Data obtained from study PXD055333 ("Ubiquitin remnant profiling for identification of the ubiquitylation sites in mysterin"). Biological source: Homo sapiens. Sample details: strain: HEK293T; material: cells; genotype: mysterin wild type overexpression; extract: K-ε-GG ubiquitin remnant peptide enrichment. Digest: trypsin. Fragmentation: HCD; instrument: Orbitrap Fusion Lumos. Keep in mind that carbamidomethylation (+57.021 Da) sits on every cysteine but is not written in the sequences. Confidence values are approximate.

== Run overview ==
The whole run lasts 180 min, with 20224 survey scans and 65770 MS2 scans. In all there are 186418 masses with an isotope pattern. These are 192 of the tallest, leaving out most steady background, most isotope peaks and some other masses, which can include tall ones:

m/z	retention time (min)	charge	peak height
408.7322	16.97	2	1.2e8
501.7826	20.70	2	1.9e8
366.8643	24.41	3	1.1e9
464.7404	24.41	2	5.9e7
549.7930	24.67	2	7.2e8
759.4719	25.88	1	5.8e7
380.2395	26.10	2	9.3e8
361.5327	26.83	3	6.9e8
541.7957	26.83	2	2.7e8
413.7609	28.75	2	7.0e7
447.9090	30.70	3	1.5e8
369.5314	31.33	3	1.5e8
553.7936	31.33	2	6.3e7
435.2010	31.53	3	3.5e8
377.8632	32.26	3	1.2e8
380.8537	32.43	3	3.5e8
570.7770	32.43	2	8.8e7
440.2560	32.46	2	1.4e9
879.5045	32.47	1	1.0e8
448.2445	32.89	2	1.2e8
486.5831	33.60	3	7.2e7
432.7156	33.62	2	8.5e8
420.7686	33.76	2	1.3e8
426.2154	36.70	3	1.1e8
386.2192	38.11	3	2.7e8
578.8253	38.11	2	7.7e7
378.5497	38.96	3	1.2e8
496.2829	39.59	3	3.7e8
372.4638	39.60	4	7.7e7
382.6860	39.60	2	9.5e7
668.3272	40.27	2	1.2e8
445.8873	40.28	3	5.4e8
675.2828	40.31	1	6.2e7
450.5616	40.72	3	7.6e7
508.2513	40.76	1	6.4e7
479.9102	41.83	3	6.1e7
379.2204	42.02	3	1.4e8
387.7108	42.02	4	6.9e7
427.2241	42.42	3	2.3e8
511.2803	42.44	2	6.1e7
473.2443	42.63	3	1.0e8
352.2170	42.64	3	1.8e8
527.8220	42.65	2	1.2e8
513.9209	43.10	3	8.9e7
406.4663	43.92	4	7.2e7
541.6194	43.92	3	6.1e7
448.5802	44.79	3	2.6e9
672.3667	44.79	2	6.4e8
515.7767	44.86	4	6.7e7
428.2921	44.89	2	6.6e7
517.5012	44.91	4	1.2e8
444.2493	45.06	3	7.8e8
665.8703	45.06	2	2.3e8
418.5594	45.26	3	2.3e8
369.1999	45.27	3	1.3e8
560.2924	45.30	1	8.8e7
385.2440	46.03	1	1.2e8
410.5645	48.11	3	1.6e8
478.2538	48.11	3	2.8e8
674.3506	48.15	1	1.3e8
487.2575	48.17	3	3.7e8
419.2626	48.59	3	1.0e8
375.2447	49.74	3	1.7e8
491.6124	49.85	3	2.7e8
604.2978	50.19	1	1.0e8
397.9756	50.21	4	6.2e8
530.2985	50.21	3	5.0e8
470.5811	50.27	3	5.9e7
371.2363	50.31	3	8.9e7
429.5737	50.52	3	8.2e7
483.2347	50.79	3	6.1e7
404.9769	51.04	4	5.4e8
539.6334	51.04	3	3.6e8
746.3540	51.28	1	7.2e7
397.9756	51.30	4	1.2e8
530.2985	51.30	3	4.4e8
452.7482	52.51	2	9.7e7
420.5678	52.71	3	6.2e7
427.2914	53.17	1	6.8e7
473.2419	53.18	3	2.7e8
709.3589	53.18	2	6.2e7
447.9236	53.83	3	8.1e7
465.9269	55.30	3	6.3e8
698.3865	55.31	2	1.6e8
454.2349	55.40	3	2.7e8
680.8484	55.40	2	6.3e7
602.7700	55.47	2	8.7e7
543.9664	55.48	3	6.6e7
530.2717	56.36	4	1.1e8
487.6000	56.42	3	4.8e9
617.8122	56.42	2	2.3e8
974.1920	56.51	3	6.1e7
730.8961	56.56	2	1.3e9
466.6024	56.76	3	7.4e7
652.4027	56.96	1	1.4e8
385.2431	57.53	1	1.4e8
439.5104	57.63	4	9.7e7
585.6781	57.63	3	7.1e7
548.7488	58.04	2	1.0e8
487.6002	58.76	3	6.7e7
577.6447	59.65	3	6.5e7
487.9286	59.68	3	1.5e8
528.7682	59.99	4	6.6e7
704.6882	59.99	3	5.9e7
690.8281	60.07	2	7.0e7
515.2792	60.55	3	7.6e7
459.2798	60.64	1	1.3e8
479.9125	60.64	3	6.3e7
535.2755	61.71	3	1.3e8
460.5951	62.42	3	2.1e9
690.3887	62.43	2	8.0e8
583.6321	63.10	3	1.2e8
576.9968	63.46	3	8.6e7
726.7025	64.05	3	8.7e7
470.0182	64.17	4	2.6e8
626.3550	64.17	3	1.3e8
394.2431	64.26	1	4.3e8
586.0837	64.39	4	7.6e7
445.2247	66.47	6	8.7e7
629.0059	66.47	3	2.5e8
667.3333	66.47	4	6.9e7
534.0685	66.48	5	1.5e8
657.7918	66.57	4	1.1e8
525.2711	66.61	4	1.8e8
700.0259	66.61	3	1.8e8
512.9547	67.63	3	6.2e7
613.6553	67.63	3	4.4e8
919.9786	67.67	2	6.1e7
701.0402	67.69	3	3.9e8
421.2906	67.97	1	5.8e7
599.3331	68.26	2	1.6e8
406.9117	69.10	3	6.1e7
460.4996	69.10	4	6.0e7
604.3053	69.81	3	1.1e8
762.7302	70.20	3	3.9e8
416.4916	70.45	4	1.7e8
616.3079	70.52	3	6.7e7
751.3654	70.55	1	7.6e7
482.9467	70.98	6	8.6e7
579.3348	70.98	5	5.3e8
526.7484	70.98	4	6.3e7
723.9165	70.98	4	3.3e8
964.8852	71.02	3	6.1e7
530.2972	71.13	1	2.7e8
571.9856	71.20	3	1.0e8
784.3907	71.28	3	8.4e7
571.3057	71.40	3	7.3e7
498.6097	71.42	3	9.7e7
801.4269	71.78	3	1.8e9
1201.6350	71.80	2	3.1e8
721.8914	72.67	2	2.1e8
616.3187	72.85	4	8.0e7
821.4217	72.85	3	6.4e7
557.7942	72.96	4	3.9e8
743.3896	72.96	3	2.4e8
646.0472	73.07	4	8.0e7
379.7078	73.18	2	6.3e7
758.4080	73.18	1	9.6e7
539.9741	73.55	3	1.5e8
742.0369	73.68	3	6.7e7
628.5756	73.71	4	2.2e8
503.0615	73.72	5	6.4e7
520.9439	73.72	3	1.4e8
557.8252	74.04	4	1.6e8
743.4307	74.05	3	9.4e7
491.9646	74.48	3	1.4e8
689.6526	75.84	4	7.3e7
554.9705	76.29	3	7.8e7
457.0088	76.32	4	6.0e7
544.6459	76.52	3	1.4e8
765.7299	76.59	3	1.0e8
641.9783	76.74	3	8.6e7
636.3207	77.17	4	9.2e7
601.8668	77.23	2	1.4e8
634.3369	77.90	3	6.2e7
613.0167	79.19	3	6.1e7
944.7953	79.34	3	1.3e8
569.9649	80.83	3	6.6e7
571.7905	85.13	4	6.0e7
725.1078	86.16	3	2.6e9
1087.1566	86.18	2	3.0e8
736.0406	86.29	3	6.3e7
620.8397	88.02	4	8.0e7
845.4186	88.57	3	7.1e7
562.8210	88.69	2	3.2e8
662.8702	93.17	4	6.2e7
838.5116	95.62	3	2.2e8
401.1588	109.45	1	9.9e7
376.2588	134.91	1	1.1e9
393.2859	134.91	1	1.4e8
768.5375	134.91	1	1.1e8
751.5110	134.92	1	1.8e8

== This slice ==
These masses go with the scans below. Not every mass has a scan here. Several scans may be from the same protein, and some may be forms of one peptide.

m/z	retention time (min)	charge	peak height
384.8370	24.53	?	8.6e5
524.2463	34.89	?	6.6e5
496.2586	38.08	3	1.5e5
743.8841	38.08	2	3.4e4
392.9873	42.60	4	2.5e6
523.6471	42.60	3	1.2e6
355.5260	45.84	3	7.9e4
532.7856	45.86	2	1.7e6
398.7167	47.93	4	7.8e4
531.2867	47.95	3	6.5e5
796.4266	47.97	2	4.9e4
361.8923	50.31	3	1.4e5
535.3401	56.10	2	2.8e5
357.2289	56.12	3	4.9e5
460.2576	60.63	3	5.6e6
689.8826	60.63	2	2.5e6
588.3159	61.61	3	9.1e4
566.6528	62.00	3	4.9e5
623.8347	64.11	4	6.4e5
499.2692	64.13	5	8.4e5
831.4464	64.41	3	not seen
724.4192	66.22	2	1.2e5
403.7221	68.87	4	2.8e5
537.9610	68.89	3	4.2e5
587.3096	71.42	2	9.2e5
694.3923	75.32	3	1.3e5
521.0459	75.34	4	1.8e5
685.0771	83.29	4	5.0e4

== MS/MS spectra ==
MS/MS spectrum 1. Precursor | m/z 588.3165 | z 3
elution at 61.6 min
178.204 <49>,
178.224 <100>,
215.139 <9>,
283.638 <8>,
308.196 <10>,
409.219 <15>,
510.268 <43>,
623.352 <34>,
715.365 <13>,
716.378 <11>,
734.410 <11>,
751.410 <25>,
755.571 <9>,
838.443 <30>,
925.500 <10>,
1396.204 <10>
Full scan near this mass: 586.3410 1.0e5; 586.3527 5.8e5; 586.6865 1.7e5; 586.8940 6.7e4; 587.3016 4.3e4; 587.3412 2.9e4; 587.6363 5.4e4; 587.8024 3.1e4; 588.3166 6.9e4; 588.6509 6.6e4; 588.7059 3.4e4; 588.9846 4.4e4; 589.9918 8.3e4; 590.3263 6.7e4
Potential peptides:
  SAHRFITEK[GG]AVFSR (fairly high, 90%)
What each peak is: 409.219 -> y3, 734.410 -> y11^2+, 751.410 -> b12^2+, 838.443 -> y13^2+

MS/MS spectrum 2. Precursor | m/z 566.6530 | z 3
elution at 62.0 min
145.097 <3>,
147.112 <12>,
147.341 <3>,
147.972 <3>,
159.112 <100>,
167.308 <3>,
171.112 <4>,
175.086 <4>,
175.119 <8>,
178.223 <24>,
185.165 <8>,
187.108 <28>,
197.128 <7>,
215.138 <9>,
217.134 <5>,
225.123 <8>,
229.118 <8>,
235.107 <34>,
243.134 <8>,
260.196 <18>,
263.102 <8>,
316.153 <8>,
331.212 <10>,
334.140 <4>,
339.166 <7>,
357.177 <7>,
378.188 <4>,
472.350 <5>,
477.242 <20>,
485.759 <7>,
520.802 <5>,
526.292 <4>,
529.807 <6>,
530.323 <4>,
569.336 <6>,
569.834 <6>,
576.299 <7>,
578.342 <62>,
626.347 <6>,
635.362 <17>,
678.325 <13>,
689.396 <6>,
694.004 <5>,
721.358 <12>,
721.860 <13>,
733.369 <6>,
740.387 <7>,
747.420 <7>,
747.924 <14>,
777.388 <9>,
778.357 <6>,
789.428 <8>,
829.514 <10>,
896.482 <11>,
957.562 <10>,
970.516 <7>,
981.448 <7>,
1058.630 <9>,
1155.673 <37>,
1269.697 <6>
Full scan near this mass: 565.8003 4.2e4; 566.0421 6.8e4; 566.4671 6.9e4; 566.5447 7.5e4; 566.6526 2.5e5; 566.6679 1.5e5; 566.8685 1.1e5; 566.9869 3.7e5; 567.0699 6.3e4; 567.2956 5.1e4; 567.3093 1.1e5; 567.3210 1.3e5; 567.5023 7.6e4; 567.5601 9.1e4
Potential peptides:
  SVELNPTQK[GG]DLVLK (high, 99%)
What each peak is: 147.112 -> y1, 159.112 -> a2, 187.108 -> b2, 215.138 -> internal EL-CO, 225.123 -> internal EL-H2O, 229.118 -> internal VE, 243.134 -> internal EL, 260.196 -> y2, 316.153 -> b3, 339.166 -> internal ELN-H2O, 357.177 -> internal ELN, 472.350 -> y4, 520.802 -> y8-H2O^2+, 529.807 -> y8^2+, 569.336 -> y9-H2O^2+, 569.834 -> y9-NH3^2+, 578.342 -> y9^2+, 626.347 -> y10-H2O^2+, 635.362 -> y10^2+, 747.420 -> y12-H2O^2+, 747.924 -> y12-NH3^2+, 829.514 -> y6, 957.562 -> y7, 1058.630 -> y8, 1155.673 -> y9, 1269.697 -> y10

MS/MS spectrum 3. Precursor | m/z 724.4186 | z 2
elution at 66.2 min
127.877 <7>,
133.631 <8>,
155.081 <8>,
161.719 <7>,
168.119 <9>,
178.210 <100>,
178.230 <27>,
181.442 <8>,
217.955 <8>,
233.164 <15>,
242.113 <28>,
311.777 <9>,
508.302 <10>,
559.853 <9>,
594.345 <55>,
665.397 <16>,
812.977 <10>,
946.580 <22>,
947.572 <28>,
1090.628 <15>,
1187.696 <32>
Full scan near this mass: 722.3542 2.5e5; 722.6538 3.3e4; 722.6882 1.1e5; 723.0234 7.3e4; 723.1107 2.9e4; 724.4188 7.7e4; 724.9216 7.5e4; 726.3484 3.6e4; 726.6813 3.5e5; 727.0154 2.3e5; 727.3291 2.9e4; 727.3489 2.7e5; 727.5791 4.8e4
Potential peptides:
  LFPGSPAIYK[GG]LK (medium, 75%)
  LFPGSPAIYKLK[GG] (very low, 15%)
What each peak is, assuming the first: 233.164 -> a2, 242.113 -> internal PGS, 508.302 -> y8-H2O^2+, 594.345 -> y10^2+, 665.397 -> y4, 946.580 -> y7, 1090.628 -> y9, 1187.696 -> y10

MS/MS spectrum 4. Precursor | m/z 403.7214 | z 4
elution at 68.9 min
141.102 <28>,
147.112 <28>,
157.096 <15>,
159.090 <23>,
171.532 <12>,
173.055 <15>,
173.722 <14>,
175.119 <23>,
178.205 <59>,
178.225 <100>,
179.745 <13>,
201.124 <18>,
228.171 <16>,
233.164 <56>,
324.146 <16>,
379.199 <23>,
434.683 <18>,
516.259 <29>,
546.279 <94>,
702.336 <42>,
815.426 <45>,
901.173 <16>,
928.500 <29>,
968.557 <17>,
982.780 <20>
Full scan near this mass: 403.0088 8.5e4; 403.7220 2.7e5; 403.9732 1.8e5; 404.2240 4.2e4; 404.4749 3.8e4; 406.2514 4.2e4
Potential peptides:
  GVGDIK[GG]ILWHTMK (high, 99%)
What each peak is: 147.112 -> y1, 157.096 -> b2, 159.090 -> imm(W), 379.199 -> y3, 516.259 -> y4, 702.336 -> y5, 815.426 -> y6, 928.500 -> y7

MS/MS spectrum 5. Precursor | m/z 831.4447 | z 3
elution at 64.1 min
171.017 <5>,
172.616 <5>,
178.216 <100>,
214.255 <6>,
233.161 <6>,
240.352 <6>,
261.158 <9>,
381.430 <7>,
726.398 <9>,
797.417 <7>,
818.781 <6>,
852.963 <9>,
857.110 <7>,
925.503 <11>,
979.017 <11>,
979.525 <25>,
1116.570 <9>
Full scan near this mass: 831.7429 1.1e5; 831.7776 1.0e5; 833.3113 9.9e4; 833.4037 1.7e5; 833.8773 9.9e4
Potential peptides:
  LFFQPHQAGLSK[GG]VQAAEHTLR (fairly high, 90%)
What each peak is: 233.161 -> a2, 261.158 -> b2, 726.398 -> y6, 797.417 -> y7, 852.963 -> y15-H2O^2+, 925.503 -> y8, 979.017 -> y17^2+, 979.525 -> y17^2+ M+1, 1116.570 -> y19^2+

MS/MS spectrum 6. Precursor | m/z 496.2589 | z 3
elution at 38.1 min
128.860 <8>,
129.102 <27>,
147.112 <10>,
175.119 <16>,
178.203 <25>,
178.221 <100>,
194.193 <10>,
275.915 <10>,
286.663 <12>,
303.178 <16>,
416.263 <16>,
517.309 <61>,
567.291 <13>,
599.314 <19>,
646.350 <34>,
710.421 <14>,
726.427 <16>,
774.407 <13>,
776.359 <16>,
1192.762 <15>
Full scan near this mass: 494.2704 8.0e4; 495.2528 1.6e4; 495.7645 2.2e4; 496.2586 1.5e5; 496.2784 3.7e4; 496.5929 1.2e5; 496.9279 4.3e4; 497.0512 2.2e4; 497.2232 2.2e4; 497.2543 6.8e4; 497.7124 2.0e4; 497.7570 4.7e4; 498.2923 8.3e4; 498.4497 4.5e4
Potential peptides:
  GK[GG]AEVNQETIQR (high, 99%)
What each peak is: 175.119 -> y1, 303.178 -> y2, 416.263 -> y3, 517.309 -> y4, 599.314 -> b5, 646.350 -> y5, 774.407 -> y6

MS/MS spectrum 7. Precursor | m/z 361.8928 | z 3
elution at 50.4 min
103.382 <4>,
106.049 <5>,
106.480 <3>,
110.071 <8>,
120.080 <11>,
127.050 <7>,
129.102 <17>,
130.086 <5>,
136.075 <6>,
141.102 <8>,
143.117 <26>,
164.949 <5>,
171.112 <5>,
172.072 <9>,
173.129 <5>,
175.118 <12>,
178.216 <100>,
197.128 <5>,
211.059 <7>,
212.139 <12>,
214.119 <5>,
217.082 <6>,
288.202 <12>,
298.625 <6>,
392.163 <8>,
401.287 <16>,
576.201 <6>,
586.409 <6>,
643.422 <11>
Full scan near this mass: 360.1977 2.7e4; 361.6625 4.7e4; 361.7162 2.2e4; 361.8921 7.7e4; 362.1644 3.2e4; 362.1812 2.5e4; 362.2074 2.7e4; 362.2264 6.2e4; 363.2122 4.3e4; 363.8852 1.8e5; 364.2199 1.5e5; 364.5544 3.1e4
Potential peptides:
  GIGNVK[GG]ILR (fairly high, 90%)
What each peak is: 143.117 -> a2, 171.112 -> b2, 175.118 -> y1, 288.202 -> y2, 401.287 -> y3, 643.422 -> y4

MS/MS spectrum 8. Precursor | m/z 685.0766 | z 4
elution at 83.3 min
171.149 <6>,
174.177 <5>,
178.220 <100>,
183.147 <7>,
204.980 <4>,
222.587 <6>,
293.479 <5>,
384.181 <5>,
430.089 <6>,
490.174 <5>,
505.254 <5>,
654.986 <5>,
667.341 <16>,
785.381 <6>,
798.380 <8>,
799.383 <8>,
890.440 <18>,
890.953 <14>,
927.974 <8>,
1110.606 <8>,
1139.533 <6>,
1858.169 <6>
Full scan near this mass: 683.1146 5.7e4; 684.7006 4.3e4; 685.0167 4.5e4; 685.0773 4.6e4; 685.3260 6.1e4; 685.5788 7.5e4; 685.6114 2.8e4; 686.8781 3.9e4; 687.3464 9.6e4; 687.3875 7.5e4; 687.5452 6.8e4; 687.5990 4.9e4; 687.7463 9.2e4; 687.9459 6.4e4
Potential peptides:
  SLHSELMCPICLDMLK[GG]NTMTTK (low, 55%)
  SLHSELMCPICLDMLKNTMTTK[GG] (very low, 5%)
What each peak is, assuming the first: 667.341 -> b6, 785.381 -> y12^2+, 798.380 -> b7, 799.383 -> b7 M+1, 890.440 -> y14^2+

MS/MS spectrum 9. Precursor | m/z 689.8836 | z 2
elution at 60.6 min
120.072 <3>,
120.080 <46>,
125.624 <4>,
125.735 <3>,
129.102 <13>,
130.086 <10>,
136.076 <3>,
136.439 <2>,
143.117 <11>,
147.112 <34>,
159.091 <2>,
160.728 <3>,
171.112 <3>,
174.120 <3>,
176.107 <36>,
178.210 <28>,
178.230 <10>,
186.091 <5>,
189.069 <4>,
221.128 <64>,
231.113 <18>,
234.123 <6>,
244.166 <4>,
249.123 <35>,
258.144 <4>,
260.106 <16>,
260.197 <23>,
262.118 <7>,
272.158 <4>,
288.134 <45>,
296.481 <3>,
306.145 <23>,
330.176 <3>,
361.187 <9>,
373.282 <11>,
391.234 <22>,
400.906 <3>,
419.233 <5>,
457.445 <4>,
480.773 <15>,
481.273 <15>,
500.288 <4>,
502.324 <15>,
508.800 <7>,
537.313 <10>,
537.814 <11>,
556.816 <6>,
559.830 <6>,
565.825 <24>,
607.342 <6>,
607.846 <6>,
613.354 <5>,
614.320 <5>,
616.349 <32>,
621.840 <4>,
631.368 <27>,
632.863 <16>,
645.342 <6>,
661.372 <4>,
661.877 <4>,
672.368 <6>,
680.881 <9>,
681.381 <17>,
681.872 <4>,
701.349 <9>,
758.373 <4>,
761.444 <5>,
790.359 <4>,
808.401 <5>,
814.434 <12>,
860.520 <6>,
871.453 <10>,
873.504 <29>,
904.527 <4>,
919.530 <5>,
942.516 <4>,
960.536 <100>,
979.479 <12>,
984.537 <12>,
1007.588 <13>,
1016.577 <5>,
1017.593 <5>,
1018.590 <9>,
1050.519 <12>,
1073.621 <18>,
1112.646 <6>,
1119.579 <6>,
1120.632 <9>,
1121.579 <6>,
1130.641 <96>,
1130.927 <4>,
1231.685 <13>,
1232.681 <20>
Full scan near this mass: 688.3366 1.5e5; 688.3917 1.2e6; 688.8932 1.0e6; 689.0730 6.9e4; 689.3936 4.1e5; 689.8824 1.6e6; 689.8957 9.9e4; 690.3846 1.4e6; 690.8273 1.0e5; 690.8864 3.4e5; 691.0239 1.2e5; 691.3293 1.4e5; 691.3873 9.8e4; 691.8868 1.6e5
Potential peptides:
  FTGLSK[GG]EELLK (high, 99%)
What each peak is: 120.080 -> imm(F), 129.102 -> y1-H2O, 130.086 -> y1-NH3, 143.117 -> internal GL-CO, 147.112 -> y1, 171.112 -> internal GL, 221.128 -> a2, 231.113 -> b2-H2O, 249.123 -> b2, 258.144 -> internal GLS, 260.197 -> y2, 288.134 -> b3-H2O, 306.145 -> b3, 330.176 -> internal SK[GG], 373.282 -> y3, 391.234 -> a4, 419.233 -> b4, 480.773 -> y7^2+, 481.273 -> y7^2+ M+1, 502.324 -> y4, 537.313 -> y8^2+, 537.814 -> y8^2+ M+1, 556.816 -> y9-H2O^2+, 565.825 -> y9^2+, 607.342 -> y10-H2O^2+, 607.846 -> y10-H2O^2+ M+1, 613.354 -> y5-H2O, 616.349 -> y10^2+, 631.368 -> y5, 680.881 -> prec-H2O^2+, 873.504 -> y6, 960.536 -> y7, 1073.621 -> y8, 1119.579 -> b9, 1130.641 -> y9, 1231.685 -> y10, 1232.681 -> y10 M+1

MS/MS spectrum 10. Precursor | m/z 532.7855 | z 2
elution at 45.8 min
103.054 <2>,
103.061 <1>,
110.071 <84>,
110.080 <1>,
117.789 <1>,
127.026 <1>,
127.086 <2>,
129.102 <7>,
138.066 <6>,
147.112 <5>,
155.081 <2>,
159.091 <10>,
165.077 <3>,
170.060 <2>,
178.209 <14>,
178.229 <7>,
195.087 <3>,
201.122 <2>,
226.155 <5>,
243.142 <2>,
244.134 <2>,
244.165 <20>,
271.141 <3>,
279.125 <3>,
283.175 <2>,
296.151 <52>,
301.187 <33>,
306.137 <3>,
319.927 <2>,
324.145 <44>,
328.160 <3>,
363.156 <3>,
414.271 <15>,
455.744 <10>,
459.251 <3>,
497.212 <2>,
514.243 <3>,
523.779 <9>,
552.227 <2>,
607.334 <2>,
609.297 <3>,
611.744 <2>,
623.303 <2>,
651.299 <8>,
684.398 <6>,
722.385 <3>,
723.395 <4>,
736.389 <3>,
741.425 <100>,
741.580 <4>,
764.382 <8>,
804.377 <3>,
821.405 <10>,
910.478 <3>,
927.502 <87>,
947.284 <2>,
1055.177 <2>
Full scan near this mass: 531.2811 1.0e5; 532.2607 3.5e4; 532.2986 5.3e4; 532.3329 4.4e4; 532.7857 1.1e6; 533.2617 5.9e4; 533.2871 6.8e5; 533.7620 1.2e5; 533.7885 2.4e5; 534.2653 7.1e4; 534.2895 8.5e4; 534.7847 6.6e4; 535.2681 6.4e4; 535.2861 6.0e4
Potential peptides:
  HWGGNVLGPK (high, 99%)
What each peak is: 110.071 -> imm(H), 127.086 -> internal GP-CO, 129.102 -> y1-H2O, 147.112 -> y1, 155.081 -> internal GP, 159.091 -> imm(W), 226.155 -> y2-H2O, 244.165 -> y2, 271.141 -> internal GNV, 283.175 -> y3-H2O, 296.151 -> a2, 301.187 -> y3, 306.137 -> b2-H2O, 324.145 -> b2, 328.160 -> internal GGNV, 363.156 -> b3-H2O, 414.271 -> y4, 455.744 -> y9-NH3^2+, 523.779 -> prec-H2O^2+, 552.227 -> b5, 623.303 -> a6, 651.299 -> b6, 684.398 -> y7, 736.389 -> a7, 741.425 -> y8, 764.382 -> b7, 804.377 -> b8-NH3, 821.405 -> b8, 910.478 -> y9-NH3, 927.502 -> y9

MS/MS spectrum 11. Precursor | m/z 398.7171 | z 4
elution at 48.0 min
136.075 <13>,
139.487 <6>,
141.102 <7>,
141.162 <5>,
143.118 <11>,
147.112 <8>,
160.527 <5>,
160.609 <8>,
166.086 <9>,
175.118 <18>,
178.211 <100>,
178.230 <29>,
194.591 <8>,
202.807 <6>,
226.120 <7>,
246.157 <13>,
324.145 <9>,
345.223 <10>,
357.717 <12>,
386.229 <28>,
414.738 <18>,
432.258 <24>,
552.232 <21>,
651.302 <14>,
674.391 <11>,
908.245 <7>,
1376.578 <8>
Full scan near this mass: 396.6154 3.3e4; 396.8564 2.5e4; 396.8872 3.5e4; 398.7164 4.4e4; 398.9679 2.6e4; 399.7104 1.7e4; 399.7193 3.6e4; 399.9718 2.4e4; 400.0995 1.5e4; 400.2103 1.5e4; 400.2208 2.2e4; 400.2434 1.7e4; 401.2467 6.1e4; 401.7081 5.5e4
Compared with scan 10, this peptide measures about 527.28 Da heavier. Shared peaks include scan 10's b2, b5 and b6. Moved by the same mass: that scan's y1 to 674.391 (y5 here).
Potential peptides:
  HWGGNVLGPK[GG]SVAR (high, 99%)
What each peak is: 175.118 -> y1, 246.157 -> y2, 324.145 -> b2, 345.223 -> y3, 386.229 -> y6^2+, 414.738 -> y7^2+, 432.258 -> y4, 552.232 -> b5, 651.302 -> b6, 674.391 -> y5

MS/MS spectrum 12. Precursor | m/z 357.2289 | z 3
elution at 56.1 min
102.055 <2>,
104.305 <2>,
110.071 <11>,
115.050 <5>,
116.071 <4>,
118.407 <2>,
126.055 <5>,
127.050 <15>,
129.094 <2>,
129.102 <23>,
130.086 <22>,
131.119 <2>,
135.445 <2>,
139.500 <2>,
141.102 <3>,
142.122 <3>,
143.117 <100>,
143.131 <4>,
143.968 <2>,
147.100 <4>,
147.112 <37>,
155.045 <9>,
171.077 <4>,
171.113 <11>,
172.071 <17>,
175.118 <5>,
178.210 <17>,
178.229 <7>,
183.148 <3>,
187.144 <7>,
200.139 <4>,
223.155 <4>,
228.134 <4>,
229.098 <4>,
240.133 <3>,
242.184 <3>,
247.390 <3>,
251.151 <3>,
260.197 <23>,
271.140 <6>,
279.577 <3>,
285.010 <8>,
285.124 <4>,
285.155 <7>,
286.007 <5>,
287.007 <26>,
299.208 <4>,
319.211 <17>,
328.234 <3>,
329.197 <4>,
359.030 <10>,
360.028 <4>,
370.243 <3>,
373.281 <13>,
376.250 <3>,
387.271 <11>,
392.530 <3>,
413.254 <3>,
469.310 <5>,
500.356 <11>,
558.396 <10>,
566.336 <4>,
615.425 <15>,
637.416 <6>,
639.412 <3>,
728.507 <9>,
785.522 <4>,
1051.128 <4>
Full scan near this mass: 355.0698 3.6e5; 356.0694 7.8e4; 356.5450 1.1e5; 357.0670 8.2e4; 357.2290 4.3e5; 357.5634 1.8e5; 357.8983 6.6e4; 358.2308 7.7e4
Potential peptides:
  GLGNLK[GG]ILK (high, 99%)
What each peak is: 129.102 -> y1-H2O, 130.086 -> y1-NH3, 143.117 -> a2, 147.112 -> y1, 171.113 -> b2, 172.071 -> internal GN, 187.144 -> y3^2+, 200.139 -> a3, 228.134 -> b3, 260.197 -> y2, 285.155 -> internal LGN, 373.281 -> y3, 469.310 -> internal LK[GG]I, 615.425 -> y4, 728.507 -> y5

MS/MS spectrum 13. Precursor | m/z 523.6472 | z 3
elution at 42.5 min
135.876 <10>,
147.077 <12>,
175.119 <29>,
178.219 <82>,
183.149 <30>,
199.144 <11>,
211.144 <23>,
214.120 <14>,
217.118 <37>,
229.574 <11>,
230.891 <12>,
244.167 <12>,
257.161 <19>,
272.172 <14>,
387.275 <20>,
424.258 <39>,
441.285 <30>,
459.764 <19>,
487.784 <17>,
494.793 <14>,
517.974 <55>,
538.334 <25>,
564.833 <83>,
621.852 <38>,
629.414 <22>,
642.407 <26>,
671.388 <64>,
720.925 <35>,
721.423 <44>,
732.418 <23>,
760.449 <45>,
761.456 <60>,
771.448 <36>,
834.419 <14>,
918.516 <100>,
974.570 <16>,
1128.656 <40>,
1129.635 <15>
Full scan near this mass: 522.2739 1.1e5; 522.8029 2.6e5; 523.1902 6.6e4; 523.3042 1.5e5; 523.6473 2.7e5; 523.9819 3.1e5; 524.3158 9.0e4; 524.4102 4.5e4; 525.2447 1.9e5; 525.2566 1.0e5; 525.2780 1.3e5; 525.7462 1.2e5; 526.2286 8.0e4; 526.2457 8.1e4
Potential peptides:
  KVVNPLFEK[GG]RPK (fairly high, 95%)
  KVVNPLFEKRPK[GG] (very low, 5%)
What each peak is, assuming the first: 199.144 -> internal VV, 211.144 -> b2-NH3, 214.120 -> internal VN, 244.167 -> y2, 424.258 -> b4-NH3, 441.285 -> b4, 459.764 -> y6^2+, 517.974 -> prec-NH3^3+, 538.334 -> b5, 564.833 -> y8^2+, 621.852 -> y9^2+, 642.407 -> y4, 671.388 -> y10^2+, 720.925 -> y11^2+, 721.423 -> y11^2+ M+1, 771.448 -> y5, 918.516 -> y6, 1128.656 -> y8

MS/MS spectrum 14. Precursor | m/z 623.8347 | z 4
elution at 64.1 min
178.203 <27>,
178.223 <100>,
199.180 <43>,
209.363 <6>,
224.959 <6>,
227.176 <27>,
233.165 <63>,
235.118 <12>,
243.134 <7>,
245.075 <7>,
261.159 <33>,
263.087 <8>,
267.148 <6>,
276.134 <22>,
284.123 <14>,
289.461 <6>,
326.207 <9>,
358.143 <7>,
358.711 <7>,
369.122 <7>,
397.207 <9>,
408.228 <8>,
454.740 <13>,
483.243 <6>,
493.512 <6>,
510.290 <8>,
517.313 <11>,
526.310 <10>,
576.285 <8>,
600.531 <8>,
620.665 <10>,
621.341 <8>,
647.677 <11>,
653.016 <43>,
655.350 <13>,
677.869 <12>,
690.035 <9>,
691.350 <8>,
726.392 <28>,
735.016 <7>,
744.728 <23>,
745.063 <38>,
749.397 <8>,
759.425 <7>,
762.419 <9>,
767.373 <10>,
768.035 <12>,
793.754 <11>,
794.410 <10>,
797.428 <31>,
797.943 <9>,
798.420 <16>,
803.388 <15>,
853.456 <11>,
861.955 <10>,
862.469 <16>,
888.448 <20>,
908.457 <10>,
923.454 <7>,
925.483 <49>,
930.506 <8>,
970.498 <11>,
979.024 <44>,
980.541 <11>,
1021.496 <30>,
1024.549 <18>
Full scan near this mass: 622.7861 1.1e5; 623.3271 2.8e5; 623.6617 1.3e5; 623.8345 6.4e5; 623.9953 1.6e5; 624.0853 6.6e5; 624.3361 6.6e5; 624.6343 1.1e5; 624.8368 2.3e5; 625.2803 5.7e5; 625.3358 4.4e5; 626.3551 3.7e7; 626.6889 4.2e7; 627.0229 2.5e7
The same neutral mass as scan 5, at another charge and at about the same time. Shared peaks include scan 5's b2, y6, y7, y8 and y17^2+.
Potential peptides:
  LFFQPHQAGLSK[GG]VQAAEHTLR (high, 99%)
What each peak is: 233.165 -> a2, 235.118 -> internal PH, 261.159 -> b2, 276.134 -> internal FQ, 408.228 -> b3, 454.740 -> y8-NH3^2+, 526.310 -> y4, 620.665 -> y16^3+, 653.016 -> y17^3+, 655.350 -> y5, 726.392 -> y6, 744.728 -> y19^3+, 745.063 -> y19^3+ M+1, 762.419 -> y13^2+, 793.754 -> y20^3+, 797.428 -> y7, 797.943 -> y14^2+, 853.456 -> y15-NH3^2+, 861.955 -> y15^2+, 908.457 -> y8-NH3, 925.483 -> y8, 930.506 -> y16^2+, 970.498 -> y17-NH3^2+, 979.024 -> y17^2+, 1024.549 -> y9

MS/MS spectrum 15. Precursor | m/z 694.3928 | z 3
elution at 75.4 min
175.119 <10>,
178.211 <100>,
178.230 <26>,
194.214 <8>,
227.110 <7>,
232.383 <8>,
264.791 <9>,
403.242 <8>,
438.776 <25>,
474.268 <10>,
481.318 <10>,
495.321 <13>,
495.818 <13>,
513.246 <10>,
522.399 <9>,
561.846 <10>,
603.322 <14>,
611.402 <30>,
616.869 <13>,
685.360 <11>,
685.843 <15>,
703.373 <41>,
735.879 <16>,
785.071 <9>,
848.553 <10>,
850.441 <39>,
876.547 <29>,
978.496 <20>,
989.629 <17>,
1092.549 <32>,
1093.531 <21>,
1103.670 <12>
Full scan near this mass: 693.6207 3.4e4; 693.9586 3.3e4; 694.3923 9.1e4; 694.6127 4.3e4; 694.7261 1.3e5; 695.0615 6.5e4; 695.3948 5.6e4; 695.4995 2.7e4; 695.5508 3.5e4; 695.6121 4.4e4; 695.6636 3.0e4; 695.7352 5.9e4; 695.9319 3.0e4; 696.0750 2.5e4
Potential peptides:
  RLK[GG]VPPAINQFTQALDR (high, 99%)
What each peak is: 175.119 -> y1, 438.776 -> b7^2+, 474.268 -> y4, 495.321 -> b8^2+, 603.322 -> y10^2+, 611.402 -> b4, 685.360 -> y6-H2O, 703.373 -> y6, 735.879 -> y13^2+, 848.553 -> a7, 850.441 -> y7, 876.547 -> b7, 978.496 -> y8, 989.629 -> b8, 1092.549 -> y9, 1103.670 -> b9

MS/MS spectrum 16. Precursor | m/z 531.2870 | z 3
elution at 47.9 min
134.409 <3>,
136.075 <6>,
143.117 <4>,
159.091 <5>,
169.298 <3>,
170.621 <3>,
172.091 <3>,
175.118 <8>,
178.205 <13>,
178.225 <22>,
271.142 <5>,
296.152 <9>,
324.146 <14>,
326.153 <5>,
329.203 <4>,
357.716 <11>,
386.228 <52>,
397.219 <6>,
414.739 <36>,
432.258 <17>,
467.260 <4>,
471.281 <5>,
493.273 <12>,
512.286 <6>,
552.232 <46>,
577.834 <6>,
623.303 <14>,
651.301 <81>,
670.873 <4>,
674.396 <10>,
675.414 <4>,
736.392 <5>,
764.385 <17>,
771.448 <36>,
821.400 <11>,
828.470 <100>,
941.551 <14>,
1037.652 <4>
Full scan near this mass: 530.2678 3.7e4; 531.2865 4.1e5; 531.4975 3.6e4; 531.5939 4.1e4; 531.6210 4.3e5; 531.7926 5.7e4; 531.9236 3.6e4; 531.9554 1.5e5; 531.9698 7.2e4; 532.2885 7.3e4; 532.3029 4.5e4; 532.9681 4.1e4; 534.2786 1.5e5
The same neutral mass as scan 11, at another charge and at about the same time. Shared peaks include scan 11's b2, b5, b6, y1, y4, y5, y6^2+ and y7^2+.
Potential peptides:
  HWGGNVLGPK[GG]SVAR (high, 99%)
What each peak is: 159.091 -> imm(W), 175.118 -> y1, 271.142 -> internal GNV, 296.152 -> a2, 324.146 -> b2, 326.153 -> b6^2+, 386.228 -> y6^2+, 397.219 -> internal GPK[GG], 414.739 -> y7^2+, 432.258 -> y4, 471.281 -> y8^2+, 552.232 -> b5, 577.834 -> y10^2+, 623.303 -> a6, 651.301 -> b6, 674.396 -> y5, 736.392 -> a7, 764.385 -> b7, 771.448 -> y6, 821.400 -> b8, 828.470 -> y7, 941.551 -> y8

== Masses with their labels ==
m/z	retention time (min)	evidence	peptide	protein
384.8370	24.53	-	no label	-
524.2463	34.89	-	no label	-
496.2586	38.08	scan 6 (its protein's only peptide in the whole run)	GK[GG]AEVNQETIQR	SS18L2 (rests on one peptide)
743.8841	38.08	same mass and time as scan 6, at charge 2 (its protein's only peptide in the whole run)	GK[GG]AEVNQETIQR	SS18L2 (rests on one peptide)
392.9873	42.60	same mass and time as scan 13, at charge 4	KVVNPLFEK[GG]RPK (site uncertain)	RPL7A
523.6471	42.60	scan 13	KVVNPLFEK[GG]RPK (site uncertain)	RPL7A
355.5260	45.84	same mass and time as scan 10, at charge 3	HWGGNVLGPK	RPL7A
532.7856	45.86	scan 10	HWGGNVLGPK	RPL7A
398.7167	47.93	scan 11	HWGGNVLGPK[GG]SVAR	RPL7A
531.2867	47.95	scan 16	HWGGNVLGPK[GG]SVAR	RPL7A
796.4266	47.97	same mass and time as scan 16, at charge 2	HWGGNVLGPK[GG]SVAR	RPL7A
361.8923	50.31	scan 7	GIGNVK[GG]ILR	RANBP2
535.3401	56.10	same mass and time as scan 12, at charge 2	GLGNLK[GG]ILK	RANBP2 (or a close relative)
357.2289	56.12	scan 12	GLGNLK[GG]ILK	RANBP2 (or a close relative)
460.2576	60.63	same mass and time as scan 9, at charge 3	FTGLSK[GG]EELLK	SLC3A2
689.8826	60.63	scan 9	FTGLSK[GG]EELLK	SLC3A2
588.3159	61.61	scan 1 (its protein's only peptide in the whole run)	SAHRFITEK[GG]AVFSR	ST6GALNAC4 (rests on one peptide)
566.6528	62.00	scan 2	SVELNPTQK[GG]DLVLK	RANBP2 (or a close relative)
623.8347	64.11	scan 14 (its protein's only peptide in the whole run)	LFFQPHQAGLSK[GG]VQAAEHTLR	UBA5 (rests on one peptide)
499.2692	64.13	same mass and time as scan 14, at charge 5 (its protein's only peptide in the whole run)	LFFQPHQAGLSK[GG]VQAAEHTLR	UBA5 (rests on one peptide)
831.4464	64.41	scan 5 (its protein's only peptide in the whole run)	LFFQPHQAGLSK[GG]VQAAEHTLR	UBA5 (rests on one peptide)
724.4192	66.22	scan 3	LFPGSPAIYK[GG]LK (site uncertain)	RANBP2 (or a close relative)
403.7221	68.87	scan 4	GVGDIK[GG]ILWHTMK	RANBP2
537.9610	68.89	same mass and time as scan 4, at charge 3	GVGDIK[GG]ILWHTMK	RANBP2
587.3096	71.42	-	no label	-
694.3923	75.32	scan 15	RLK[GG]VPPAINQFTQALDR	RPL7A
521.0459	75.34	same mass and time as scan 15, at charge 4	RLK[GG]VPPAINQFTQALDR	RPL7A
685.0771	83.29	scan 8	SLHSELMCPICLDMLK[GG]NTMTTK (uncertain)	RING1 (or a close relative), if the peptide is right

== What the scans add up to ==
- Scans 2, 3, 4, 7 and 12: 5 peptides of E3 SUMO-protein ligase RanBP2 (RANBP2, P49792). These scans cover residues 86-99, 124-135, 1215-1223, 2056-2064 and 2954-2966 of its 3224 residues. 3 of the peptides could also come from a close relative.
- Scans 10, 11, 13, 15 and 16: 4 peptides of Large ribosomal subunit protein eL8 (RPL7A, P62424). These scans cover residues 26-37, 73-89 and 236-249 of its 266 residues.